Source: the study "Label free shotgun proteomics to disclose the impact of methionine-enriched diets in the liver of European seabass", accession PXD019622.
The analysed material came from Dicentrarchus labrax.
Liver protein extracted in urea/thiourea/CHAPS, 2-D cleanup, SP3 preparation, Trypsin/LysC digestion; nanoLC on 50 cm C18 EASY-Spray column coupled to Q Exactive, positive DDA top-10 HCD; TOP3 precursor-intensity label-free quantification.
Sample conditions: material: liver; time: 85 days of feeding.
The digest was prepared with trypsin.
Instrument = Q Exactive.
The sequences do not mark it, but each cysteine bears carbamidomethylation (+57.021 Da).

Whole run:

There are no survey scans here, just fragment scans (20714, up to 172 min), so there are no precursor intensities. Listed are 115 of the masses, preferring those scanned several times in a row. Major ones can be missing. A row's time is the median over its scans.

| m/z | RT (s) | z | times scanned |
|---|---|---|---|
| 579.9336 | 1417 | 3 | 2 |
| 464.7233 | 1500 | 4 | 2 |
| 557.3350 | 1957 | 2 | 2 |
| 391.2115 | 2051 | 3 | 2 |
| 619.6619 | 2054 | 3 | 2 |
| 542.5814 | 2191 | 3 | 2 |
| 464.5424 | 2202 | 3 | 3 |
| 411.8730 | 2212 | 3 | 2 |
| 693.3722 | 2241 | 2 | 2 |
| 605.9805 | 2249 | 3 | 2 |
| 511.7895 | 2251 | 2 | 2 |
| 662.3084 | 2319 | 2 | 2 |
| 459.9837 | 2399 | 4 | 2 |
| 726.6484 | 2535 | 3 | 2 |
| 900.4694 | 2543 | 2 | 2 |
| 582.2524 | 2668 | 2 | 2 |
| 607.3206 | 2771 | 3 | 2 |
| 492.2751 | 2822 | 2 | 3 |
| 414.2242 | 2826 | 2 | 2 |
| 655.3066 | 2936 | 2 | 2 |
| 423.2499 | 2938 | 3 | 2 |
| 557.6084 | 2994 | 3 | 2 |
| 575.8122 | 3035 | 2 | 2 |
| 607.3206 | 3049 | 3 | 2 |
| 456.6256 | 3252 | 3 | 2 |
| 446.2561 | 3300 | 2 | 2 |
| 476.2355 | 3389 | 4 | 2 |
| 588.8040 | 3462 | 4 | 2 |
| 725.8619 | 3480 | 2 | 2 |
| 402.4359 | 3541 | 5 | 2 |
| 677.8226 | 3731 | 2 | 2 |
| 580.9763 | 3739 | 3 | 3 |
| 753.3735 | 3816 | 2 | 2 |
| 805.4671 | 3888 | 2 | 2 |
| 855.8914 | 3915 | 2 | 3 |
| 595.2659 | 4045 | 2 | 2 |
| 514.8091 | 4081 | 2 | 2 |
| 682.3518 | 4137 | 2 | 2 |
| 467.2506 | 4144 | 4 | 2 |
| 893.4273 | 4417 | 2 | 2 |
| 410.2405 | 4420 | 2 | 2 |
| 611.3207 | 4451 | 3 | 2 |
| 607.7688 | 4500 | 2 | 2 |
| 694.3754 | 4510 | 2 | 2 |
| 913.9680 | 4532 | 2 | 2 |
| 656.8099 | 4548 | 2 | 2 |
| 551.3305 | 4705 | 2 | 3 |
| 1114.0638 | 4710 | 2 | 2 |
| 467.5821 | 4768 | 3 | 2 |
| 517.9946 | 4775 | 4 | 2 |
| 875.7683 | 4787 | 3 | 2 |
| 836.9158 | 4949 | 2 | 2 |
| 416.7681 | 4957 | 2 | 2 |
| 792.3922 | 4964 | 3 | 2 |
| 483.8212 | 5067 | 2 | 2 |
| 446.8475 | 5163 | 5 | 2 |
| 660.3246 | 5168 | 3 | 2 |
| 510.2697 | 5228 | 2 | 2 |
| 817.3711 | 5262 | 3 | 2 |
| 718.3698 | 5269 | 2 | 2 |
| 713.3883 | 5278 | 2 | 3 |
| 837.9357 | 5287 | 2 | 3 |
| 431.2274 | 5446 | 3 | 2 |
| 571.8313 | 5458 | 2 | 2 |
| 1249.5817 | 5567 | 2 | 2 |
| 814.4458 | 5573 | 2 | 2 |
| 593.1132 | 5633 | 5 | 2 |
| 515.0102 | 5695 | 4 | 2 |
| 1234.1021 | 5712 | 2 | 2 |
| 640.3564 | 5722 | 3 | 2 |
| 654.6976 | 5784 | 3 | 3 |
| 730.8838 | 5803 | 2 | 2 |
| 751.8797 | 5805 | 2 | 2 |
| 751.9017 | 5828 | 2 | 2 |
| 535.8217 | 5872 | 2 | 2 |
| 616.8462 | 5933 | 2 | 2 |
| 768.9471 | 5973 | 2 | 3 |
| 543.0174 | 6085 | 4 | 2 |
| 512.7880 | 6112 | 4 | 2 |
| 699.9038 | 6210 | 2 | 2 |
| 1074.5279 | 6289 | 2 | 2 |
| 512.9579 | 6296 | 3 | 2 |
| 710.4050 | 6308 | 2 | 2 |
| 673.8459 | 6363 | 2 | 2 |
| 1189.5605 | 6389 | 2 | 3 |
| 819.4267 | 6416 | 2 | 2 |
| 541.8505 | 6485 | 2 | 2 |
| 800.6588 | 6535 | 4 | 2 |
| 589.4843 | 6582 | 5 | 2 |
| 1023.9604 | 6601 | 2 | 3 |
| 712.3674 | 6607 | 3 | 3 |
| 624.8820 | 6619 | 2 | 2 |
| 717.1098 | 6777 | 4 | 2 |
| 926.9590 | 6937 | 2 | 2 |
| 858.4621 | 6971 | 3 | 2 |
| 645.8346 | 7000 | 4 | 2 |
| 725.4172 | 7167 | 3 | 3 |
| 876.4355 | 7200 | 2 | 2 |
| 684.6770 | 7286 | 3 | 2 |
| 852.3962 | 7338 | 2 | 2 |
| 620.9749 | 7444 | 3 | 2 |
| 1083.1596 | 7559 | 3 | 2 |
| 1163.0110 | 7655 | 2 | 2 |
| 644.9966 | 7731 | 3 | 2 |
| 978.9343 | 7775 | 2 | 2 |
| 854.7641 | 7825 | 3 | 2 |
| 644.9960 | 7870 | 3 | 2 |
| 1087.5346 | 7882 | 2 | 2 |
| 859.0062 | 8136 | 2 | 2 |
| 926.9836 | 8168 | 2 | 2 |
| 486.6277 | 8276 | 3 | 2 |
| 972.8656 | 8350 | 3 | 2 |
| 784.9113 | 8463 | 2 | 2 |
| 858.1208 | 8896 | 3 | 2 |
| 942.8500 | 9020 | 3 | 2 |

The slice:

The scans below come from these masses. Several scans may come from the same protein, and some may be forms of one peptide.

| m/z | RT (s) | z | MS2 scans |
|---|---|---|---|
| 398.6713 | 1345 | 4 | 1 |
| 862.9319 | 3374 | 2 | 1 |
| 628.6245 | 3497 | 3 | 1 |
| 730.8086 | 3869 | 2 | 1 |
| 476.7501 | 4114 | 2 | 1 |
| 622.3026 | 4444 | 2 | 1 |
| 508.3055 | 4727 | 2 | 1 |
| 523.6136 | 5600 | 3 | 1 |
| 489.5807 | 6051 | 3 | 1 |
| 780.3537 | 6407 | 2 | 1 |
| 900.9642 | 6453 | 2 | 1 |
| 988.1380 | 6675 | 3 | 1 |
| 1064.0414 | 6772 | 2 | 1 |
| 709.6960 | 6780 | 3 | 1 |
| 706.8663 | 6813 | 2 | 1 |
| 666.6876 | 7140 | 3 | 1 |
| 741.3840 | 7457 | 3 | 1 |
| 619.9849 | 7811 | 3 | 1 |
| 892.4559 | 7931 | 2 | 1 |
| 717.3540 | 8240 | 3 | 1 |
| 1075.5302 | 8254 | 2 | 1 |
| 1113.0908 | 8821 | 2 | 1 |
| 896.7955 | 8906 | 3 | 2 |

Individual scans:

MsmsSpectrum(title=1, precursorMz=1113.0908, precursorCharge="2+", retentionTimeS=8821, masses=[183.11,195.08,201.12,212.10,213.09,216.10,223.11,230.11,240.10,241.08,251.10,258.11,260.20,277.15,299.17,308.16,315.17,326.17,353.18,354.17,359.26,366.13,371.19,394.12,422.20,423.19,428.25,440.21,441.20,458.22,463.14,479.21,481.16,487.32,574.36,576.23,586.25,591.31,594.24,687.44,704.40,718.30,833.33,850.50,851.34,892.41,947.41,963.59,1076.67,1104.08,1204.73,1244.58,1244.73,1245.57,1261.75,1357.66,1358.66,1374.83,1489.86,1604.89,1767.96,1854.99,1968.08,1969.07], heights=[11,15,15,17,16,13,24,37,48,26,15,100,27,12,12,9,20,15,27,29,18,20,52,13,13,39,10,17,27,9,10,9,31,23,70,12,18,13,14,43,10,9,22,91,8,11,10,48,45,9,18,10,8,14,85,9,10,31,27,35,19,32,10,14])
Candidate: QEISYDDLGQLIYLSQVLK
Confidence: 99%
Protein: Cholesterol 24-hydroxylase (LOC127367917, A0A8C4HU88)
Fragment annotation:
| m/z | ion |
|---|---|
| 183.11 | internal IS-18 |
| 201.12 | internal IS |
| 216.10 | internal SQ |
| 223.11 | internal SY-28 |
| 230.11 | a2 |
| 240.10 | b2-18 |
| 241.08 | b2-17 |
| 251.10 | internal SY |
| 258.11 | b2 |
| 260.20 | y2 |
| 277.15 | internal IY |
| 299.17 | internal LGQ |
| 315.17 | internal SQV |
| 353.18 | b3-18 |
| 354.17 | b3-17 |
| 359.26 | y3 |
| 366.13 | internal SYD |
| 371.19 | b3 |
| 394.12 | internal YDD |
| 428.25 | internal LSQV |
| 440.21 | b4-18 |
| 441.20 | b4-17 |
| 458.22 | b4 |
| 479.21 | internal ISYD |
| 481.16 | internal SYDD |
| 487.32 | y4 |
| 574.36 | y5 |
| 687.44 | y6 |
| 718.30 | b6-18 |
| 833.33 | b7-18 |
| 850.50 | y7 |
| 851.34 | b7 |
| 947.41 | b8-17 |
| 963.59 | y8 |
| 1076.67 | y9 |
| 1104.08 | prec-18^2 |
| 1204.73 | y10 |
| 1244.58 | b11-18 |
| 1244.73 | y11-17 |
| 1245.57 | b11-17 |
| 1261.75 | y11 |
| 1357.66 | b12-18 |
| 1358.66 | b12-18 isotope |
| 1374.83 | y12 |
| 1489.86 | y13 |
| 1604.89 | y14 |
| 1767.96 | y15 |
| 1854.99 | y16 |
| 1968.08 | y17 |
| 1969.07 | y17 isotope |

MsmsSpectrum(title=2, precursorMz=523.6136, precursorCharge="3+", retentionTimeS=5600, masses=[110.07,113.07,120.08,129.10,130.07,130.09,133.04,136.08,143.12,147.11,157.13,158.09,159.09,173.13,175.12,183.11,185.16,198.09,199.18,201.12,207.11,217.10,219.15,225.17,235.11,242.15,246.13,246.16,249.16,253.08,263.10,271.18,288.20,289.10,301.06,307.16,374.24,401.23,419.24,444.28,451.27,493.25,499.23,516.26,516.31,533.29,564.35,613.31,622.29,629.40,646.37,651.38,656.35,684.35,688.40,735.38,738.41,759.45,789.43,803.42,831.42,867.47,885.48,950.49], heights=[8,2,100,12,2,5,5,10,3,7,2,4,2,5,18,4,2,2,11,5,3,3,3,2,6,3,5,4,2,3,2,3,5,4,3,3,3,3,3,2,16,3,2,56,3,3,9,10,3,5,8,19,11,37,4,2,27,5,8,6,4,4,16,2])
Candidate: RIMDPAFSSLYLR
Confidence: 99%
Protein: Cholesterol 24-hydroxylase (LOC127367917, A0A8C4HU88)
Fragment annotation:
| m/z | ion |
|---|---|
| 120.08 | imm(F) |
| 136.08 | imm(Y) |
| 158.09 | y1-17 |
| 173.13 | internal SL-28 |
| 175.12 | y1 |
| 183.11 | internal SL-18 |
| 201.12 | internal SL |
| 207.11 | internal FS-28 |
| 217.10 | internal FS-18 |
| 235.11 | internal FS |
| 271.18 | y2-17 |
| 288.20 | y2 |
| 307.16 | b5^2 |
| 401.23 | b3 |
| 451.27 | y3 |
| 499.23 | b4-17 |
| 516.26 | b4 |
| 564.35 | y4 |
| 613.31 | b5 |
| 651.38 | y5 |
| 656.35 | a6 |
| 684.35 | b6 |
| 738.41 | y6 |
| 803.42 | a7 |
| 831.42 | b7 |
| 867.47 | y7-18 |
| 885.48 | y7 |

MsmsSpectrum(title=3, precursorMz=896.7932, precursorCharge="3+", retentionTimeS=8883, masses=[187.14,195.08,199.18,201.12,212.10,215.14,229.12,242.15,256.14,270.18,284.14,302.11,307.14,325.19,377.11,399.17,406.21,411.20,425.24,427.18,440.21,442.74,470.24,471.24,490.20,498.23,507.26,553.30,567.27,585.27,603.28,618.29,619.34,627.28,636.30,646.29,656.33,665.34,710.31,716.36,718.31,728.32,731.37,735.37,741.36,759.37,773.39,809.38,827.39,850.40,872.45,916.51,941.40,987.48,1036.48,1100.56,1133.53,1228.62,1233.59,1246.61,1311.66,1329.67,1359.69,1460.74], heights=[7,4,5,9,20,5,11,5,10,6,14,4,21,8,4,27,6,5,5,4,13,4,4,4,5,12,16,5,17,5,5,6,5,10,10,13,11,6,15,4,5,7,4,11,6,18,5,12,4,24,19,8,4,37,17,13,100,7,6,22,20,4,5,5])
Candidate: LGVSCELIDLQTILPWDVETVCK
Confidence: 99%
Protein: 2-oxoisovalerate dehydrogenase subunit beta, mitochondrial (bckdhb, A0A8C4E114)
Fragment annotation:
| m/z | ion |
|---|---|
| 187.14 | internal TI-28 |
| 201.12 | internal TV |
| 215.14 | internal TI |
| 229.12 | internal ID |
| 242.15 | internal LQ |
| 256.14 | internal PW-28 |
| 270.18 | b3 |
| 284.14 | internal PW |
| 302.11 | internal WD |
| 307.14 | y2 |
| 377.11 | internal SCE |
| 399.17 | internal PWD |
| 406.21 | y3 |
| 471.24 | internal ELID |
| 490.20 | internal SCEL |
| 498.23 | internal PWDV |
| 507.26 | y4 |
| 567.27 | y9^2 |
| 618.29 | y5-18 |
| 627.28 | internal PWDVE |
| 636.30 | y5 |
| 646.29 | b6 |
| 728.32 | internal PWDVET |
| 731.37 | a7 |
| 735.37 | y6 |
| 741.36 | b7-18 |
| 759.37 | b7 |
| 850.40 | y7 |
| 872.45 | b8 |
| 987.48 | b9 |
| 1036.48 | y8 |
| 1100.56 | b10 |
| 1133.53 | y9 |
| 1228.62 | b11 |
| 1246.61 | y10 |
| 1311.66 | b12-18 |
| 1329.67 | b12 |
| 1359.69 | y11 |
| 1460.74 | y12 |

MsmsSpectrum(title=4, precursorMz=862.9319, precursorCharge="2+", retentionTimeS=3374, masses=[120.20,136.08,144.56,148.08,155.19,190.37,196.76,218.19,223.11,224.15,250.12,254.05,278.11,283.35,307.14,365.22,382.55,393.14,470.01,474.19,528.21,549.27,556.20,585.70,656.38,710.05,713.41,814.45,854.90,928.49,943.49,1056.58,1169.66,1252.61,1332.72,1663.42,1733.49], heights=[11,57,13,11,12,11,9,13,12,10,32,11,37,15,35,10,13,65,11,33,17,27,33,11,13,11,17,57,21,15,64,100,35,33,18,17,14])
Candidate: NYDYILETGRAPQGK
Confidence: 99%
Protein: Glycine N-methyltransferase (gnmt, A0A8P4JUS2)
Fragment annotation:
| m/z | ion |
|---|---|
| 136.08 | imm(Y) |
| 250.12 | a2 |
| 278.11 | b2 |
| 393.14 | b3 |
| 528.21 | a4 |
| 556.20 | b4 |
| 656.38 | y6 |
| 713.41 | y7 |
| 814.45 | y8 |
| 943.49 | y9 |
| 1056.58 | y10 |
| 1169.66 | y11 |
| 1332.72 | y12 |

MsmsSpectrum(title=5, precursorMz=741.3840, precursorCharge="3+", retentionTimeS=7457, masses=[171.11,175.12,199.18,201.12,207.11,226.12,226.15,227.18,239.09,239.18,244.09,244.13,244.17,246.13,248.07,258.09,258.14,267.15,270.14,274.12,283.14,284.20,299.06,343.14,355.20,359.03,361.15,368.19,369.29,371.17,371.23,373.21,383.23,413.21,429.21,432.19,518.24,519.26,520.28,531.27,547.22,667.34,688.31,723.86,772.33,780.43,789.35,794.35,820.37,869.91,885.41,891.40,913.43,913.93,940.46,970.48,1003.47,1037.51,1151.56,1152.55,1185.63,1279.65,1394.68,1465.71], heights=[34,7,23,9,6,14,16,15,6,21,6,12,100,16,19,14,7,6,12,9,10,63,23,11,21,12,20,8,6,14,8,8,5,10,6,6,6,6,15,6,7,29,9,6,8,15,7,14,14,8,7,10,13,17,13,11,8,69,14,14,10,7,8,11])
Candidate: GLLLSCIADKNPCIFFEPK
Confidence: 99%
Protein: 2-oxoisovalerate dehydrogenase subunit beta, mitochondrial (bckdhb, A0A8C4E114)
Fragment annotation:
| m/z | ion |
|---|---|
| 171.11 | b2 |
| 199.18 | internal LL-28 |
| 201.12 | internal LS |
| 226.15 | y2-18 |
| 227.18 | internal LL |
| 244.13 | internal DK |
| 244.17 | y2 |
| 246.13 | internal CI-28 |
| 248.07 | internal SC |
| 258.09 | internal PC |
| 274.12 | internal CI |
| 284.20 | b3 |
| 343.14 | internal LSC-18 |
| 355.20 | y3-18 |
| 361.15 | internal LSC |
| 371.17 | internal PCI |
| 373.21 | y3 |
| 429.21 | internal ADKN |
| 432.19 | internal SCIA |
| 518.24 | internal PCIF |
| 519.26 | y8^2 |
| 520.28 | y4 |
| 667.34 | y5 |
| 780.43 | y6 |
| 794.35 | internal PCIFFE |
| 869.91 | y14^2 |
| 913.43 | y15^2 |
| 913.93 | y15^2 isotope |
| 940.46 | y7 |
| 1037.51 | y8 |
| 1151.56 | y9 |
| 1152.55 | y9 isotope |
| 1185.63 | b11 |
| 1279.65 | y10 |
| 1394.68 | y11 |
| 1465.71 | y12 |

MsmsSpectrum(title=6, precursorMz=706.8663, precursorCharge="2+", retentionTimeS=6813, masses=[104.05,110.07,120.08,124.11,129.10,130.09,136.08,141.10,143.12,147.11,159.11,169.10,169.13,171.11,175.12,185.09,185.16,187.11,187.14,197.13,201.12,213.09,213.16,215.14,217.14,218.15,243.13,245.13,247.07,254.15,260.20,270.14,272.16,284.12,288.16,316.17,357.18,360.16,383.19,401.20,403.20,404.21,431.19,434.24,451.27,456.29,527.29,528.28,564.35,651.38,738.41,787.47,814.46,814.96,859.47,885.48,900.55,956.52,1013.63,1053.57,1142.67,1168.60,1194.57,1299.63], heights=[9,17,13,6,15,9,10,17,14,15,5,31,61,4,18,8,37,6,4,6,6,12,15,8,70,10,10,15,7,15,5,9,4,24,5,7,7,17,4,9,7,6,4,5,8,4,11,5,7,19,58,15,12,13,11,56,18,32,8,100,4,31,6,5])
Compared with scan 2, the neutral mass is about 156.10 Da lighter. Recurring here: that scan's y1, y3, y4, y5, y6 and y7. Moved by the same mass: scan 2's b3 to 245.13 (b2 here), b4 to 360.16 (b3 here).
Candidate: IMDPAFSSLYLR
Confidence: 99%
Protein: Cholesterol 24-hydroxylase (LOC127367917, A0A8C4HU88)
Fragment annotation:
| m/z | ion |
|---|---|
| 104.05 | imm(M) |
| 120.08 | imm(F) |
| 136.08 | imm(Y) |
| 141.10 | internal PA-28 |
| 169.10 | internal PA |
| 175.12 | y1 |
| 185.09 | internal DP-28 |
| 201.12 | internal SL |
| 213.09 | internal DP |
| 217.14 | a2 |
| 245.13 | b2 |
| 247.07 | internal MD |
| 270.14 | internal SSL-18 |
| 284.12 | internal DPA |
| 288.16 | internal SSL |
| 316.17 | internal PAF |
| 360.16 | b3 |
| 403.20 | internal PAFS |
| 431.19 | internal DPAF |
| 434.24 | y3-17 |
| 451.27 | y3 |
| 527.29 | y9^2 |
| 564.35 | y4 |
| 651.38 | y5 |
| 738.41 | y6 |
| 885.48 | y7 |
| 956.52 | y8 |
| 1053.57 | y9 |
| 1168.60 | y10 |
| 1299.63 | y11 |

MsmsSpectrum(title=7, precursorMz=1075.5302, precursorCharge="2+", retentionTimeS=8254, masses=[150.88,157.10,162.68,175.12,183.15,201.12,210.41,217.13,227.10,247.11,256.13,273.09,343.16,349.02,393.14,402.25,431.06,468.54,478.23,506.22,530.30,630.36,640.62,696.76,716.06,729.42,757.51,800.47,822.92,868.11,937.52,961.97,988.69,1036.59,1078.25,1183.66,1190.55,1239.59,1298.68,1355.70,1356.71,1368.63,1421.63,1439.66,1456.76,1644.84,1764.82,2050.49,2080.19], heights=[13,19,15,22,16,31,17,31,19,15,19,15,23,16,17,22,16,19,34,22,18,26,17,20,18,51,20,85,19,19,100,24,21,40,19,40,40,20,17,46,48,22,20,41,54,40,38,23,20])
Candidate: DLGGYSTTGDFVHAVVENLR
Confidence: 99%
Protein: Isocitrate dehydrogenase [NAD] subunit, mitochondrial (IDH3B, E6ZG05)
Fragment annotation:
| m/z | ion |
|---|---|
| 175.12 | y1 |
| 201.12 | a2 |
| 343.16 | b4 |
| 402.25 | y3 |
| 478.23 | a5 |
| 506.22 | b5 |
| 630.36 | y5 |
| 729.42 | y6 |
| 800.47 | y7 |
| 822.92 | y15^2 |
| 937.52 | y8 |
| 1036.59 | y9 |
| 1183.66 | y10 |
| 1298.68 | y11 |
| 1355.70 | y12 |
| 1356.71 | y12 isotope |
| 1421.63 | b14 |
| 1456.76 | y13 |
| 1644.84 | y15 |

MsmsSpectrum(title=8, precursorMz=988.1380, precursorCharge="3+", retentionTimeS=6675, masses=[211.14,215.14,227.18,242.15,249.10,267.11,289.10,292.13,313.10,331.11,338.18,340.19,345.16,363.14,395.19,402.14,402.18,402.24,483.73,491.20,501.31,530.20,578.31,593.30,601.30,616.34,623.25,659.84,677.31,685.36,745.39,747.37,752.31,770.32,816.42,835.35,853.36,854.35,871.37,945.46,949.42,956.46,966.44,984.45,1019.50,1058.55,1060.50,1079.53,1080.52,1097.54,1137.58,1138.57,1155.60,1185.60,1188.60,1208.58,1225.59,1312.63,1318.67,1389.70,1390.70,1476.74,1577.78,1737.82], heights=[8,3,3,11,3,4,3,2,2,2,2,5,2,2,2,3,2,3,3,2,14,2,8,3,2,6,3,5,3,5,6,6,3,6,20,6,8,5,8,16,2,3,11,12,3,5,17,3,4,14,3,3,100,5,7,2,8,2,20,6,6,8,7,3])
Candidate: EHNQNFTILQCTSAYPLEAEDVNLR
Confidence: 99%
Protein: N-acetylneuraminate-9-phosphate synthase (LOC127354883, A0A8C4GHR8)
Fragment annotation:
| m/z | ion |
|---|---|
| 211.14 | internal PL |
| 215.14 | internal TI |
| 227.18 | internal IL |
| 242.15 | internal LQ |
| 249.10 | b2-18 |
| 267.11 | b2 |
| 289.10 | internal QC |
| 340.19 | internal PLE |
| 363.14 | b3-18 |
| 402.18 | internal LQC |
| 402.24 | y3 |
| 483.73 | b8-18^2 |
| 491.20 | b4-18 |
| 501.31 | y4 |
| 578.31 | y10^2 |
| 616.34 | y5 |
| 623.25 | b5 |
| 659.84 | y11^2 |
| 745.39 | y6 |
| 752.31 | b6-18 |
| 770.32 | b6 |
| 816.42 | y7 |
| 853.36 | b7-18 |
| 871.37 | b7 |
| 945.46 | y8 |
| 956.46 | a8 |
| 966.44 | b8-18 |
| 984.45 | b8 |
| 1058.55 | y9 |
| 1079.53 | b9-18 |
| 1080.52 | b9-17 |
| 1097.54 | b9 |
| 1137.58 | y10-18 |
| 1138.57 | y10-17 |
| 1155.60 | y10 |
| 1225.59 | b10 |
| 1318.67 | y11 |
| 1389.70 | y12 |
| 1390.70 | y12 isotope |
| 1476.74 | y13 |
| 1577.78 | y14 |
| 1737.82 | y15 |

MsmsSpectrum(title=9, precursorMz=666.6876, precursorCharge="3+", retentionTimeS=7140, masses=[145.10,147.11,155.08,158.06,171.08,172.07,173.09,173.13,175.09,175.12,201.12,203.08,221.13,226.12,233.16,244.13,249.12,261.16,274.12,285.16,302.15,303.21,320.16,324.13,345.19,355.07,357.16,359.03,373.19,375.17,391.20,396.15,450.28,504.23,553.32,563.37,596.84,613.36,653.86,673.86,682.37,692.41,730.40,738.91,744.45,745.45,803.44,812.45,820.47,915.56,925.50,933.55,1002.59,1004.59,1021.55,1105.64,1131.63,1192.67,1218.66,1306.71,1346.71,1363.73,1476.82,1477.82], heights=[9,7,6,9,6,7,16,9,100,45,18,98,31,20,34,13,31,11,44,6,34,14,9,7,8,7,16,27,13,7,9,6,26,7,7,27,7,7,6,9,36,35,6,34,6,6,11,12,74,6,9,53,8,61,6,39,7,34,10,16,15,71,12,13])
Candidate: MAATFIGNSTAIQELFKR
Confidence: 99%
Protein: Tubulin beta chain (tubb2b, A0A8P4FVI1)
Fragment annotation:
| m/z | ion |
|---|---|
| 145.10 | internal AT-28 |
| 155.08 | internal AT-18 |
| 172.07 | internal GN |
| 173.09 | internal AT |
| 175.09 | a2 |
| 175.12 | y1 |
| 203.08 | b2 |
| 221.13 | internal TF-28 |
| 226.12 | internal AAT-18 |
| 233.16 | internal FI-28 |
| 244.13 | internal AAT |
| 249.12 | internal TF |
| 261.16 | internal FI |
| 274.12 | b3 |
| 285.16 | internal IGN |
| 302.15 | internal ATF-18 |
| 303.21 | y2 |
| 320.16 | internal ATF |
| 357.16 | b4-18 |
| 375.17 | b4 |
| 391.20 | internal AATF |
| 450.28 | y3 |
| 504.23 | b5-18 |
| 553.32 | y9^2 |
| 563.37 | y4 |
| 596.84 | y10^2 |
| 653.86 | y11^2 |
| 673.86 | y12-17^2 |
| 682.37 | y12^2 |
| 692.41 | y5 |
| 730.40 | y13-17^2 |
| 738.91 | y13^2 |
| 803.44 | y6-17 |
| 812.45 | y14^2 |
| 820.47 | y6 |
| 925.50 | y17-17^2 |
| 933.55 | y7 |
| 1004.59 | y8 |
| 1105.64 | y9 |
| 1192.67 | y10 |
| 1306.71 | y11 |
| 1346.71 | y12-17 |
| 1363.73 | y12 |
| 1476.82 | y13 |
| 1477.82 | y13 isotope |

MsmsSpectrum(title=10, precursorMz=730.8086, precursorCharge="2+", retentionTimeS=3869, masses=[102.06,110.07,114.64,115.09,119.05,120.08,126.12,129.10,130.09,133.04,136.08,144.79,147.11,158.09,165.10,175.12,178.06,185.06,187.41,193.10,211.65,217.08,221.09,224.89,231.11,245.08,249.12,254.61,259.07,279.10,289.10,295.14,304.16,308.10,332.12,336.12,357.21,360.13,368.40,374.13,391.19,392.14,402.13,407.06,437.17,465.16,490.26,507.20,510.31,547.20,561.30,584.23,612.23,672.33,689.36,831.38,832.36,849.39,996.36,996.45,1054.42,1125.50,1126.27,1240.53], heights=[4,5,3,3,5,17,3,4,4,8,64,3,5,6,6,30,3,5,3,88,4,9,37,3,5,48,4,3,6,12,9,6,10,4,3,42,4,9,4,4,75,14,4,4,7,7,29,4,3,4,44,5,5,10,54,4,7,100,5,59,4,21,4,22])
Candidate: GYDEFCQAVSER
Confidence: 99%
Protein: Thioredoxin domain-containing protein 17 (txndc17, A0A8P4KJ80)
Fragment annotation:
| m/z | ion |
|---|---|
| 102.06 | imm(E) |
| 120.08 | imm(F) |
| 133.04 | imm(C(cam)) |
| 136.08 | imm(Y) |
| 158.09 | y1-17 |
| 175.12 | y1 |
| 193.10 | a2 |
| 217.08 | internal SE |
| 221.09 | b2 |
| 245.08 | internal DE |
| 279.10 | internal YD |
| 289.10 | internal CQ |
| 304.16 | y2 |
| 308.10 | internal FC |
| 336.12 | b3 |
| 360.13 | internal CQA |
| 374.13 | internal DEF-18 |
| 391.19 | y3 |
| 392.14 | internal DEF |
| 437.17 | a4 |
| 465.16 | b4 |
| 490.26 | y4 |
| 507.20 | internal FCQA |
| 561.30 | y5 |
| 584.23 | a5 |
| 612.23 | b5 |
| 672.33 | y6-17 |
| 689.36 | y6 |
| 831.38 | y7-18 |
| 832.36 | y7-17 |
| 849.39 | y7 |
| 996.45 | y8 |
| 1125.50 | y9 |
| 1240.53 | y10 |

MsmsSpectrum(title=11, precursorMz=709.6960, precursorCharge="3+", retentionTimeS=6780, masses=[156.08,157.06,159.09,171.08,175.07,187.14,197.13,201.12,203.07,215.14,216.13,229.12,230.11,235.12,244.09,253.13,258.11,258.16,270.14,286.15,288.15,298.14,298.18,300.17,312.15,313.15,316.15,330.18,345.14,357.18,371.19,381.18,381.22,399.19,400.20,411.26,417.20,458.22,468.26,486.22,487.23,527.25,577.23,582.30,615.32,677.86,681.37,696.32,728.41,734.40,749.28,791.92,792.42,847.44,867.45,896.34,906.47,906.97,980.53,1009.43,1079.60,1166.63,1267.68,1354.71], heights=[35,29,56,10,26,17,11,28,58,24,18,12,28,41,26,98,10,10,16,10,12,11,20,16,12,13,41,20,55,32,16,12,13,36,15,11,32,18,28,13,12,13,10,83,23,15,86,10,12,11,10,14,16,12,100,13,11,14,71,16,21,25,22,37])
Candidate: SDLTQDISTSVLWVNSKPH
Confidence: 99%
Protein: Glycine N-methyltransferase (gnmt, A0A8P4JUS2)
Fragment annotation:
| m/z | ion |
|---|---|
| 156.08 | y1 |
| 159.09 | imm(W) |
| 175.07 | a2 |
| 187.14 | internal LT-28 |
| 197.13 | internal LT-18 |
| 201.12 | internal IS |
| 203.07 | b2 |
| 215.14 | internal LT |
| 216.13 | internal SK |
| 229.12 | internal DL |
| 230.11 | internal TQ |
| 235.12 | y2-18 |
| 244.09 | internal QD |
| 253.13 | y2 |
| 258.16 | internal WV-28 |
| 286.15 | internal WV |
| 288.15 | a3 |
| 298.14 | b3-18 |
| 300.17 | internal LW |
| 316.15 | b3 |
| 330.18 | internal NSK |
| 345.14 | internal TQD |
| 357.18 | internal QDI |
| 381.22 | y3 |
| 399.19 | b4-18 |
| 400.20 | internal WVN |
| 417.20 | b4 |
| 458.22 | internal DLTQ |
| 468.26 | y4 |
| 487.23 | internal WVNS |
| 527.25 | b5-18 |
| 582.30 | y5 |
| 677.86 | y12^2 |
| 681.37 | y6 |
| 734.40 | y13^2 |
| 791.92 | y14^2 |
| 792.42 | y14^2 isotope |
| 867.45 | y7 |
| 906.47 | y16^2 |
| 906.97 | y16^2 isotope |
| 980.53 | y8 |
| 1079.60 | y9 |
| 1166.63 | y10 |
| 1267.68 | y11 |
| 1354.71 | y12 |

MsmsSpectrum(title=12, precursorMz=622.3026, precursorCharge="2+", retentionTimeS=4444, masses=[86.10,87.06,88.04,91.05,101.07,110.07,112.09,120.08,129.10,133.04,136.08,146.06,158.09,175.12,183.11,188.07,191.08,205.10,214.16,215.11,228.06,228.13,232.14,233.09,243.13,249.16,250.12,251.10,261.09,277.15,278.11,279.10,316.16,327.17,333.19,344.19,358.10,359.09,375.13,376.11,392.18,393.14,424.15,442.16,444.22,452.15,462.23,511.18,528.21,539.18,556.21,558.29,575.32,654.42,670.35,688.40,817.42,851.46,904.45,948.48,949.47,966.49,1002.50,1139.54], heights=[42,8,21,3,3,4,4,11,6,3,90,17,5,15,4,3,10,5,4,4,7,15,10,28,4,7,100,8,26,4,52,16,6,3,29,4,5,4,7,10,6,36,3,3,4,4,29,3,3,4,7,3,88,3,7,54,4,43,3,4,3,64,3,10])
Compared with scan 4, this peptide measures about 481.26 Da lighter. The peaks in common include scan 4's b2, b3 and b4. Shifted by that mass: scan 4's y6 to 175.12 (y1 here), y7 to 232.14 (y2 here), y8 to 333.19 (y3 here), y9 to 462.23 (y4 here), y10 to 575.32 (y5 here).
Candidate: NYDYILETGR
Confidence: 99%
Protein: Glycine N-methyltransferase (gnmt, A0A8P4JUS2)
Fragment annotation:
| m/z | ion |
|---|---|
| 86.10 | imm(L/I) |
| 87.06 | a1 |
| 88.04 | imm(D) |
| 112.09 | imm(R-17) |
| 136.08 | imm(Y) |
| 158.09 | y1-17 |
| 175.12 | y1 |
| 215.11 | y2-17 |
| 232.14 | y2 |
| 243.13 | internal LE |
| 249.16 | internal YI-28 |
| 250.12 | a2 |
| 251.10 | internal YD-28 |
| 261.09 | b2-17 |
| 277.15 | internal YI |
| 278.11 | b2 |
| 279.10 | internal YD |
| 316.16 | y3-17 |
| 333.19 | y3 |
| 375.13 | b3-18 |
| 376.11 | b3-17 |
| 392.18 | internal DYI |
| 393.14 | b3 |
| 442.16 | internal YDY |
| 444.22 | y4-18 |
| 462.23 | y4 |
| 528.21 | a4 |
| 539.18 | b4-17 |
| 556.21 | b4 |
| 558.29 | y5-17 |
| 575.32 | y5 |
| 688.40 | y6 |
| 851.46 | y7 |
| 948.48 | y8-18 |
| 949.47 | y8-17 |
| 966.49 | y8 |

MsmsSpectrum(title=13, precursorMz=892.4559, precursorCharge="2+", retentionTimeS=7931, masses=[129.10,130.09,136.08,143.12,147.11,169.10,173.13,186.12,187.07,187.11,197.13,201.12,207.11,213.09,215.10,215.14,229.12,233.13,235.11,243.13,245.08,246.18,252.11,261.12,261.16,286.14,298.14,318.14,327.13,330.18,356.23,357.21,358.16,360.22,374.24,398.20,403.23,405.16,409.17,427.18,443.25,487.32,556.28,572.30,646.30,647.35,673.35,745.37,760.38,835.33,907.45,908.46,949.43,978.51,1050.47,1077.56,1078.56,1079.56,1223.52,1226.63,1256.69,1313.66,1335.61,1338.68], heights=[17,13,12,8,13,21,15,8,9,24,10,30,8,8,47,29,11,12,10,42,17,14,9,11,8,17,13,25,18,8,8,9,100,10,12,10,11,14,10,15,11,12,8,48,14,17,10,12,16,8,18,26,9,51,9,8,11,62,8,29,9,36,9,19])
Candidate: LEDLSFTSPFCLQVK
Confidence: 90%
Protein: type I protein arginine methyltransferase (prmt1, A0A8C4E4E5)
Fragment annotation:
| m/z | ion |
|---|---|
| 129.10 | y1-18 |
| 130.09 | y1-17 |
| 147.11 | y1 |
| 215.14 | a2 |
| 243.13 | b2 |
| 246.18 | y2 |
| 286.14 | internal TSP |
| 356.23 | y3-18 |
| 357.21 | y3-17 |
| 358.16 | b3 |
| 374.24 | y3 |
| 405.16 | internal PFC |
| 487.32 | y4 |
| 646.30 | internal PFCLQ |
| 647.35 | y5 |
| 745.37 | internal PFCLQV |
| 978.51 | y8 |
| 1079.56 | y9 |
| 1226.63 | y10 |
| 1313.66 | y11 |

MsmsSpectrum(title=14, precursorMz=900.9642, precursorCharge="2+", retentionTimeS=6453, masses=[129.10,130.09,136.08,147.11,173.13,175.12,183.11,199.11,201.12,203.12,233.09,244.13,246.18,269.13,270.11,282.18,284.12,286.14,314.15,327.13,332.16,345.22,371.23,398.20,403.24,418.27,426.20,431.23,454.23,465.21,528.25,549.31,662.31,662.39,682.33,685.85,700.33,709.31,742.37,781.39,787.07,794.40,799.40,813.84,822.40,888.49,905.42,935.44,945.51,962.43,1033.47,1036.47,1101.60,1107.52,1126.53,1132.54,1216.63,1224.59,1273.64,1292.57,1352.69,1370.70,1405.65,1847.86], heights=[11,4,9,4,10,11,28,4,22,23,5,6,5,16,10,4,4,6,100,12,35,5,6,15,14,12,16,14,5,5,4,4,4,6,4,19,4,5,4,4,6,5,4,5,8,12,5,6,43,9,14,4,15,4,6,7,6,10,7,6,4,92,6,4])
Candidate: VTMVPGDGVGPELMTAVK
Confidence: 99%
Protein: Isocitrate dehydrogenase [NAD] subunit, mitochondrial (IDH3B, E6ZG05)
Fragment annotation:
| m/z | ion |
|---|---|
| 129.10 | y1-18 |
| 130.09 | y1-17 |
| 147.11 | y1 |
| 173.13 | a2 |
| 183.11 | b2-18 |
| 201.12 | b2 |
| 233.09 | internal TM |
| 246.18 | y2 |
| 270.11 | internal PGD |
| 284.12 | internal GPE |
| 314.15 | b3-18 |
| 327.13 | internal PGDG |
| 332.16 | b3 |
| 403.24 | a4 |
| 418.27 | y4 |
| 426.20 | internal PGDGV |
| 431.23 | b4 |
| 549.31 | y5 |
| 662.39 | y6 |
| 682.33 | b7-18 |
| 685.85 | y14^2 |
| 700.33 | b7 |
| 888.49 | y8 |
| 945.51 | y9 |
| 1101.60 | y11 |
| 1216.63 | y12 |
| 1273.64 | y13 |
| 1352.69 | y14-18 |
| 1370.70 | y14 |

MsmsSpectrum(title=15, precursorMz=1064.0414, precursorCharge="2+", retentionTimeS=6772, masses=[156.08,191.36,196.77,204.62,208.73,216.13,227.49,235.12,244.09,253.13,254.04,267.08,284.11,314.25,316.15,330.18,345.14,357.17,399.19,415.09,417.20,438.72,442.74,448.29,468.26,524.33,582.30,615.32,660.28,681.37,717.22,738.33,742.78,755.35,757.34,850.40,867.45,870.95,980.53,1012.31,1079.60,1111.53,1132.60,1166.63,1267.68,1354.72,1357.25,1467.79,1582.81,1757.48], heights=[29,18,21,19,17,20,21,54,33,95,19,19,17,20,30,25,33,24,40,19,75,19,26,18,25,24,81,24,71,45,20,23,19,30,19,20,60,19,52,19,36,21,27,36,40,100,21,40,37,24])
Same neutral mass as scan 11, at another charge and at about the same time. Shared peaks include that scan's y5, y6, y7, y8, y9, y10, y11 and y12.
Candidate: SDLTQDISTSVLWVNSKPH
Confidence: 99%
Protein: Glycine N-methyltransferase (gnmt, A0A8P4JUS2)
Fragment annotation:
| m/z | ion |
|---|---|
| 156.08 | y1 |
| 216.13 | internal SK |
| 235.12 | y2-18 |
| 244.09 | internal QD |
| 253.13 | y2 |
| 316.15 | b3 |
| 330.18 | internal NSK |
| 345.14 | internal TQD |
| 357.17 | internal QDI |
| 399.19 | b4-18 |
| 417.20 | b4 |
| 468.26 | y4 |
| 582.30 | y5 |
| 660.28 | b6 |
| 681.37 | y6 |
| 755.35 | b7-18 |
| 867.45 | y7 |
| 980.53 | y8 |
| 1079.60 | y9 |
| 1166.63 | y10 |
| 1267.68 | y11 |
| 1354.72 | y12 |
| 1467.79 | y13 |
| 1582.81 | y14 |

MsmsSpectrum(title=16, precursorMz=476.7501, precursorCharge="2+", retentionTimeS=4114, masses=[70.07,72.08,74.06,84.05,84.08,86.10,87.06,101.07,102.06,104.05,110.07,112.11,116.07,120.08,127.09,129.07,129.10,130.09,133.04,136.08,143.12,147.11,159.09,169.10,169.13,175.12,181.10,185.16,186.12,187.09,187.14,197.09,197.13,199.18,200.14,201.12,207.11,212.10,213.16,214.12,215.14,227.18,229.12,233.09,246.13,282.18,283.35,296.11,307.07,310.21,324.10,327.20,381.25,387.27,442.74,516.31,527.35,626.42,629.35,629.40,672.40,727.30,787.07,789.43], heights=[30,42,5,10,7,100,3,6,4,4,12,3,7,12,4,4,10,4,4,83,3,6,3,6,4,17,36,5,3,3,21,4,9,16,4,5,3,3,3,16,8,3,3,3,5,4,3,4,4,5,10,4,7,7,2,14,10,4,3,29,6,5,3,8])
Candidate: YCLELVR
Confidence: 99%
Protein: NADH dehydrogenase (ubiquinone) complex I, assembly factor 6 (ndufaf6, A0A8C4DSJ1)
Fragment annotation:
| m/z | ion |
|---|---|
| 72.08 | imm(V) |
| 84.05 | imm(E-18) |
| 86.10 | imm(L/I) |
| 102.06 | imm(E) |
| 133.04 | imm(C(cam)) |
| 136.08 | imm(Y) |
| 175.12 | y1 |
| 185.16 | internal LV-28 |
| 213.16 | internal LV |
| 296.11 | a2 |
| 324.10 | b2 |
| 387.27 | y3 |
| 516.31 | y4 |
| 629.40 | y5 |
| 789.43 | y6 |

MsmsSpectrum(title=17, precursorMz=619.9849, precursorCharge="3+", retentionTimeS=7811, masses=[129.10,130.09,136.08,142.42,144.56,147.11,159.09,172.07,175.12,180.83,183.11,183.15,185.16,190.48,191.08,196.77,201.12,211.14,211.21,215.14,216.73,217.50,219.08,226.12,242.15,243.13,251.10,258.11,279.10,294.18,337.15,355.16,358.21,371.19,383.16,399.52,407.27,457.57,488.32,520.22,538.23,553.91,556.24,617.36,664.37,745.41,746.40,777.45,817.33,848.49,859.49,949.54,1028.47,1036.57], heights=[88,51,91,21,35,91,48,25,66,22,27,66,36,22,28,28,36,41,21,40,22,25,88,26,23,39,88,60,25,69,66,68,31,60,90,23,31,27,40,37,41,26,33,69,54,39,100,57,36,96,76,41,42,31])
Candidate: M(ox)AATFIGNSTAIQELFK
Confidence: 99%
Protein: Tubulin beta chain (tubb2b, A0A8P4FVI1)
Fragment annotation:
| m/z | ion |
|---|---|
| 129.10 | y1-18 |
| 130.09 | y1-17 |
| 147.11 | y1 |
| 191.08 | a2 |
| 219.08 | b2 |
| 226.12 | b3-64 |
| 294.18 | y2 |
| 371.19 | internal IQE |
| 407.27 | y3 |
| 520.22 | b5-18 |
| 538.23 | b5 |
| 664.37 | y5 |
| 777.45 | y6 |
| 848.49 | y7 |
| 949.54 | y8 |
| 1036.57 | y9 |

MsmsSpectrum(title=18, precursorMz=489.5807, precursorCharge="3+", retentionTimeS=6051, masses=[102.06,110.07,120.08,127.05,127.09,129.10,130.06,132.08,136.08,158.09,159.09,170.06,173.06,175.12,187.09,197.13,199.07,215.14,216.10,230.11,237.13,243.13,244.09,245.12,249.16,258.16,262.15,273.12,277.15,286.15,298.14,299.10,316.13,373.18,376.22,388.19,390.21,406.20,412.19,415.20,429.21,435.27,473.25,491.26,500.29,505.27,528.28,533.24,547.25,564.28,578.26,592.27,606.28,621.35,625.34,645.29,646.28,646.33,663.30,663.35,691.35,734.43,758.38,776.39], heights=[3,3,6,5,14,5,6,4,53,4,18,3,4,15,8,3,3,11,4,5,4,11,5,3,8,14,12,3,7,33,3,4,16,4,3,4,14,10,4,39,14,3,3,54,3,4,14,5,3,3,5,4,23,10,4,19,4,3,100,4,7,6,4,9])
Candidate: VWELYIGDTQSR
Confidence: 99%
Protein: Glycine N-methyltransferase (gnmt, A0A8P4JUS2)
Fragment annotation:
| m/z | ion |
|---|---|
| 102.06 | imm(E) |
| 136.08 | imm(Y) |
| 158.09 | y1-17 |
| 159.09 | imm(W) |
| 173.06 | internal GD |
| 175.12 | y1 |
| 215.14 | internal EL-28 |
| 216.10 | internal QS |
| 230.11 | internal TQ |
| 237.13 | y4-18^2 |
| 243.13 | internal EL |
| 245.12 | y2-17 |
| 249.16 | internal LY-28 |
| 258.16 | a2 |
| 262.15 | y2 |
| 277.15 | internal LY |
| 286.15 | b2 |
| 316.13 | internal WE |
| 373.18 | y3-17 |
| 388.19 | internal ELY-18 |
| 390.21 | y3 |
| 406.20 | internal ELY |
| 415.20 | b3 |
| 429.21 | internal WEL |
| 473.25 | y4-18 |
| 491.26 | y4 |
| 500.29 | a4 |
| 528.28 | b4 |
| 592.27 | internal WELY |
| 606.28 | y5 |
| 645.29 | y6-18 |
| 646.28 | y6-17 |
| 663.30 | y6 |
| 663.35 | a5 |
| 691.35 | b5 |
| 758.38 | y7-18 |
| 776.39 | y7 |

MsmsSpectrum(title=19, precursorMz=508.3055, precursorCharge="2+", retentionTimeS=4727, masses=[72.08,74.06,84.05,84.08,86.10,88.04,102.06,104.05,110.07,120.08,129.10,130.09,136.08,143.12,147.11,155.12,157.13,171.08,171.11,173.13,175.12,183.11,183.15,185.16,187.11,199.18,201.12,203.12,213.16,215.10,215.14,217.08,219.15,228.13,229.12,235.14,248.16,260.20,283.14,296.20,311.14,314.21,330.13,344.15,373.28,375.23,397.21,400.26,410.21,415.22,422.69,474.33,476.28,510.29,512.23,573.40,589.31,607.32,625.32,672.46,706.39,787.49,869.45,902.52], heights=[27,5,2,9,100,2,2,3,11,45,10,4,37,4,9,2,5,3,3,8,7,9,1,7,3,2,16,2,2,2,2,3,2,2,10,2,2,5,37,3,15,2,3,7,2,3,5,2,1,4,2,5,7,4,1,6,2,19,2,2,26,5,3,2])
Candidate: LDDVVTIIK
Confidence: 99%
Protein: type I protein arginine methyltransferase (prmt1, A0A8C4E4E5)
Fragment annotation:
| m/z | ion |
|---|---|
| 72.08 | imm(V) |
| 74.06 | imm(T) |
| 84.08 | imm(K-17) |
| 86.10 | imm(L/I) |
| 88.04 | imm(D) |
| 129.10 | y1-18 |
| 130.09 | y1-17 |
| 147.11 | y1 |
| 201.12 | a2 |
| 229.12 | b2 |
| 260.20 | y2 |
| 296.20 | internal VTI-18 |
| 314.21 | internal VTI |
| 330.13 | internal DDV |
| 344.15 | b3 |
| 373.28 | y3 |
| 415.22 | internal DVVT |
| 474.33 | y4 |
| 573.40 | y5 |
| 625.32 | b6-18 |
| 672.46 | y6 |
| 787.49 | y7 |
| 902.52 | y8 |
Likely also present: FYVMTSLR, charge 2, m/z 508.77; its peaks: y1 175.12, b2 311.14, y3 375.23, b3 410.21, y4 476.28, y5 607.32, y6 706.39, y7 869.45

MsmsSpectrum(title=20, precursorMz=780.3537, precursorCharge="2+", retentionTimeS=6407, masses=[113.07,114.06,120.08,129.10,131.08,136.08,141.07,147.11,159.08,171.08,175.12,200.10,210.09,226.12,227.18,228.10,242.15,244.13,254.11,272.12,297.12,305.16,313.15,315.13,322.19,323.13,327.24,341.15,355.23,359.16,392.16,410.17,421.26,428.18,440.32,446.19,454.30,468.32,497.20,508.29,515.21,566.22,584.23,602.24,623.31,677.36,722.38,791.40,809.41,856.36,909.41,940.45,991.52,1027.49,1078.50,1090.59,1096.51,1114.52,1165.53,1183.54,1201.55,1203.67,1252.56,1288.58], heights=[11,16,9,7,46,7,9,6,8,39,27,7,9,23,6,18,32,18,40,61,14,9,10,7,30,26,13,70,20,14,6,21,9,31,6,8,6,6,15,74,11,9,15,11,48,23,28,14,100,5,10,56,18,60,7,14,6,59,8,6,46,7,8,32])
Candidate: (ac)-AGTSSSSMSVDSVFR
Confidence: 99%
Protein: Glycine N-methyltransferase (gnmt, A0A8P4JUS2)
Fragment annotation:
| m/z | ion |
|---|---|
| 114.06 | b1 |
| 120.08 | imm(F) |
| 131.08 | internal GT-28 |
| 141.07 | internal GT-18 |
| 159.08 | internal GT |
| 171.08 | b2 |
| 175.12 | y1 |
| 244.13 | a3 |
| 254.11 | b3-18 |
| 272.12 | b3 |
| 305.16 | y2-17 |
| 322.19 | y2 |
| 341.15 | b4-18 |
| 359.16 | b4 |
| 421.26 | y3 |
| 428.18 | b5-18 |
| 446.19 | b5 |
| 508.29 | y4 |
| 515.21 | b6-18 |
| 602.24 | b7-18 |
| 623.31 | y5 |
| 722.38 | y6 |
| 791.40 | y7-18 |
| 809.41 | y7 |
| 940.45 | y8 |
| 1027.49 | y9 |
| 1096.51 | y10-18 |
| 1114.52 | y10 |
| 1183.54 | y11-18 |
| 1201.55 | y11 |
| 1288.58 | y12 |

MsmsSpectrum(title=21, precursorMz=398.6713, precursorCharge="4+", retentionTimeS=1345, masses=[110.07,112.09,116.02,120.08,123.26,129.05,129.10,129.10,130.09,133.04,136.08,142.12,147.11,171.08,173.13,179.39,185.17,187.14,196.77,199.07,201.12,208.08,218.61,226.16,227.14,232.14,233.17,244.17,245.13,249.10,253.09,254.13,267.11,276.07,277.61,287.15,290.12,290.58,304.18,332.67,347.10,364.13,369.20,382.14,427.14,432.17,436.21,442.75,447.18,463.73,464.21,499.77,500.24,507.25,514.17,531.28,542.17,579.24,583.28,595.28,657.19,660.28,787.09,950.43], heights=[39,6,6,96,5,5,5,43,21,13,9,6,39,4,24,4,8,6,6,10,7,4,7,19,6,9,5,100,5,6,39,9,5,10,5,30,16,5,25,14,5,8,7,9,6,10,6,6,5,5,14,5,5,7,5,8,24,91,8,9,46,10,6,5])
Candidate: FRCDIDCEHDPK
Confidence: 90%
Protein: Alpha-galactosidase (LOC127367896, A0A8C4EKG7)
Fragment annotation:
| m/z | ion |
|---|---|
| 110.07 | imm(H) |
| 112.09 | imm(R-17) |
| 120.08 | imm(F) |
| 129.10 | y1-18 |
| 130.09 | y1-17 |
| 133.04 | imm(C(cam)) |
| 147.11 | y1 |
| 226.16 | y2-18 |
| 227.14 | y2-17 |
| 244.17 | y2 |
| 249.10 | internal EH-18 |
| 253.09 | internal HD |
| 267.11 | internal EH |
| 276.07 | internal CD |
| 287.15 | b2-17 |
| 290.12 | b4^2 |
| 304.18 | b2 |
| 364.13 | internal EHD-18 |
| 382.14 | internal EHD |
| 427.14 | internal CEH |
| 432.17 | internal RCD |
| 436.21 | a3 |
| 447.18 | b3-17 |
| 464.21 | b3 |
| 542.17 | internal DCEH |
| 579.24 | b4 |

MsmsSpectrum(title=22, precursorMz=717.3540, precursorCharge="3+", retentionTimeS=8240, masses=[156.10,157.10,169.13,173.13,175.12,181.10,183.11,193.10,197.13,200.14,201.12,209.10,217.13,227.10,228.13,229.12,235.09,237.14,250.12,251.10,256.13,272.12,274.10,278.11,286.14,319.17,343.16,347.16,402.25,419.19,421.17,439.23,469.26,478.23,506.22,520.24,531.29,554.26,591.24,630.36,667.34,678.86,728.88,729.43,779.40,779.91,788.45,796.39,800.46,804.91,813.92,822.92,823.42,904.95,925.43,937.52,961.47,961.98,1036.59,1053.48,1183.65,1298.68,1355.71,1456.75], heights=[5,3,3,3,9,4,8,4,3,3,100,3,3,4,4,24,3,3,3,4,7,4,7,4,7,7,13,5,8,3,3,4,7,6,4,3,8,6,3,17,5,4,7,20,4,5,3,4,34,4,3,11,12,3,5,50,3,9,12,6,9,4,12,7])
Same neutral mass as scan 7, in a different charge state and at about the same time. Shared peaks include scan 7's y7, y8, y9, y10, y11, y12, y13 and y15^2.
Candidate: DLGGYSTTGDFVHAVVENLR
Confidence: 99%
Protein: Isocitrate dehydrogenase [NAD] subunit, mitochondrial (IDH3B, E6ZG05)
Fragment annotation:
| m/z | ion |
|---|---|
| 175.12 | y1 |
| 200.14 | internal NL-28 |
| 201.12 | a2 |
| 209.10 | internal HA |
| 228.13 | internal NL |
| 229.12 | b2 |
| 237.14 | internal VH |
| 251.10 | internal YS |
| 274.10 | internal TGD |
| 278.11 | internal GGY |
| 286.14 | b3 |
| 343.16 | b4 |
| 402.25 | y3 |
| 419.19 | internal GDFV |
| 421.17 | internal TGDF |
| 469.26 | y8^2 |
| 478.23 | a5 |
| 506.22 | b5 |
| 531.29 | y4 |
| 630.36 | y5 |
| 728.88 | y13^2 |
| 729.43 | y6 |
| 779.40 | y14^2 |
| 779.91 | y14^2 isotope |
| 800.46 | y7 |
| 813.92 | y15-18^2 |
| 822.92 | y15^2 |
| 823.42 | y15^2 isotope |
| 937.52 | y8 |
| 961.47 | y18^2 |
| 1036.59 | y9 |
| 1183.65 | y10 |
| 1298.68 | y11 |
| 1355.71 | y12 |
| 1456.75 | y13 |

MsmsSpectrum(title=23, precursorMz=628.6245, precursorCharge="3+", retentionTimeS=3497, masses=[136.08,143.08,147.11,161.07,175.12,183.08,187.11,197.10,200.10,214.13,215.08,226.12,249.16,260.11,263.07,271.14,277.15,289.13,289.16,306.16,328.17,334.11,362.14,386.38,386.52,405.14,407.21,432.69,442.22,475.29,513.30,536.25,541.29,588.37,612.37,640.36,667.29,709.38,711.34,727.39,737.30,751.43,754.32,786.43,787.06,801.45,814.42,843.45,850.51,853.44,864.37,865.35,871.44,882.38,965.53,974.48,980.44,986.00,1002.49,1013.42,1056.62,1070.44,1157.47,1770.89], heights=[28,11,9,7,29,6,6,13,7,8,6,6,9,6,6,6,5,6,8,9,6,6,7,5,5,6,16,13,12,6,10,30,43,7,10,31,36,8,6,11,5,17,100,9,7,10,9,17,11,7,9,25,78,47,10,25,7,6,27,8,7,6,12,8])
Candidate: GRPMVVSSGMQSMETMR
Confidence: 99%
Protein: N-acetylneuraminate-9-phosphate synthase (LOC127354883, A0A8C4GHR8)
Fragment annotation:
| m/z | ion |
|---|---|
| 175.12 | y1 |
| 187.11 | internal VS |
| 197.10 | b2-17 |
| 214.13 | b2 |
| 260.11 | internal MQ |
| 289.13 | y2-17 |
| 306.16 | y2 |
| 328.17 | internal PMV |
| 362.14 | internal MET |
| 407.21 | y3 |
| 432.69 | y7-18^2 |
| 442.22 | b4 |
| 513.30 | a5 |
| 536.25 | y4 |
| 541.29 | b5 |
| 612.37 | a6 |
| 640.36 | b6 |
| 667.29 | y5 |
| 709.38 | b7-18 |
| 727.39 | b7 |
| 737.30 | y6-17 |
| 754.32 | y6 |
| 786.43 | a8 |
| 814.42 | b8 |
| 843.45 | a9 |
| 853.44 | b9-18 |
| 864.37 | y7-18 |
| 865.35 | y7-17 |
| 871.44 | b9 |
| 882.38 | y7 |
| 974.48 | a10 |
| 1002.49 | b10 |
| 1013.42 | y8 |
| 1070.44 | y9 |
| 1157.47 | y10 |

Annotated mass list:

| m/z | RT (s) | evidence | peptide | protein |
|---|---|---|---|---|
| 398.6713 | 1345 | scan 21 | FRCDIDCEHDPK | Alpha-galactosidase (A0A8C4EKG7) |
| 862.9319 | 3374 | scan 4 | NYDYILETGRAPQGK | gnmt |
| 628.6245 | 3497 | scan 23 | GRPMVVSSGMQSMETMR | N-acetylneuraminate-9-phosphate synthase (A0A8C4GHR8) |
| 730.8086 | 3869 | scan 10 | GYDEFCQAVSER | txndc17 |
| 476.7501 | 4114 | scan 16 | YCLELVR | ndufaf6 |
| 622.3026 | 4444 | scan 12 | NYDYILETGR | gnmt |
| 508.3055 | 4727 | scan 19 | LDDVVTIIK | prmt1 |
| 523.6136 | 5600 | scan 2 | RIMDPAFSSLYLR | Cholesterol 24-hydroxylase (A0A8C4HU88) |
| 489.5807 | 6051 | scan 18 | VWELYIGDTQSR | gnmt |
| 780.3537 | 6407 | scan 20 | (ac)-AGTSSSSMSVDSVFR | gnmt |
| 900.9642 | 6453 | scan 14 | VTMVPGDGVGPELMTAVK | IDH3B |
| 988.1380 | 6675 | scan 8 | EHNQNFTILQCTSAYPLEAEDVNLR | N-acetylneuraminate-9-phosphate synthase (A0A8C4GHR8) |
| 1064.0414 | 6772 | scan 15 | SDLTQDISTSVLWVNSKPH | gnmt |
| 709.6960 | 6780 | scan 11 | SDLTQDISTSVLWVNSKPH | gnmt |
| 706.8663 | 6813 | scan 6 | IMDPAFSSLYLR | Cholesterol 24-hydroxylase (A0A8C4HU88) |
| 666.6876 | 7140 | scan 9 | MAATFIGNSTAIQELFKR | tubb2b |
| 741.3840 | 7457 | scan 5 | GLLLSCIADKNPCIFFEPK | bckdhb |
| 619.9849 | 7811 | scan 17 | M(ox)AATFIGNSTAIQELFK | tubb2b |
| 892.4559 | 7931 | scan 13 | LEDLSFTSPFCLQVK | prmt1 |
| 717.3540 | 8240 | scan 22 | DLGGYSTTGDFVHAVVENLR | IDH3B |
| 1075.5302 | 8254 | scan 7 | DLGGYSTTGDFVHAVVENLR | IDH3B |
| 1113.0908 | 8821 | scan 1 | QEISYDDLGQLIYLSQVLK | Cholesterol 24-hydroxylase (A0A8C4HU88) |
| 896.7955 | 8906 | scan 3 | LGVSCELIDLQTILPWDVETVCK | bckdhb |

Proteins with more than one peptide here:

- Scans 1, 2 and 6: 3 peptides of Cholesterol 24-hydroxylase (LOC127367917, A0A8C4HU88). These scans cover residues 148-160 and 355-373 of its 507 residues.
- Scans 3 and 5: 2 peptides of 2-oxoisovalerate dehydrogenase subunit beta, mitochondrial (bckdhb, A0A8C4E114). These scans cover residues 223-241 and 295-317 of its 392 residues.
- Scans 4, 11, 12, 15, 18 and 20: 5 peptides of Glycine N-methyltransferase (gnmt, A0A8P4JUS2). These scans cover residues 2-16, 39-50, 187-201 and 207-225 of its 303 residues.
- Scans 7, 14 and 22: 2 peptides of Isocitrate dehydrogenase [NAD] subunit, mitochondrial (IDH3B, E6ZG05). These scans cover residues 51-68 and 362-381 of its 386 residues.
- Scans 8 and 23: 2 peptides of N-acetylneuraminate-9-phosphate synthase (LOC127354883, A0A8C4GHR8). These scans cover residues 150-166 and 174-198 of its 359 residues.
- Scans 9 and 17: 2 peptides of Tubulin beta chain (tubb2b, A0A8P4FVI1). These scans cover residues 363-380 of its 445 residues.
- Scans 13 and 19: 2 peptides of type I protein arginine methyltransferase (prmt1, A0A8C4E4E5). These scans cover residues 155-163 and 282-296 of its 391 residues.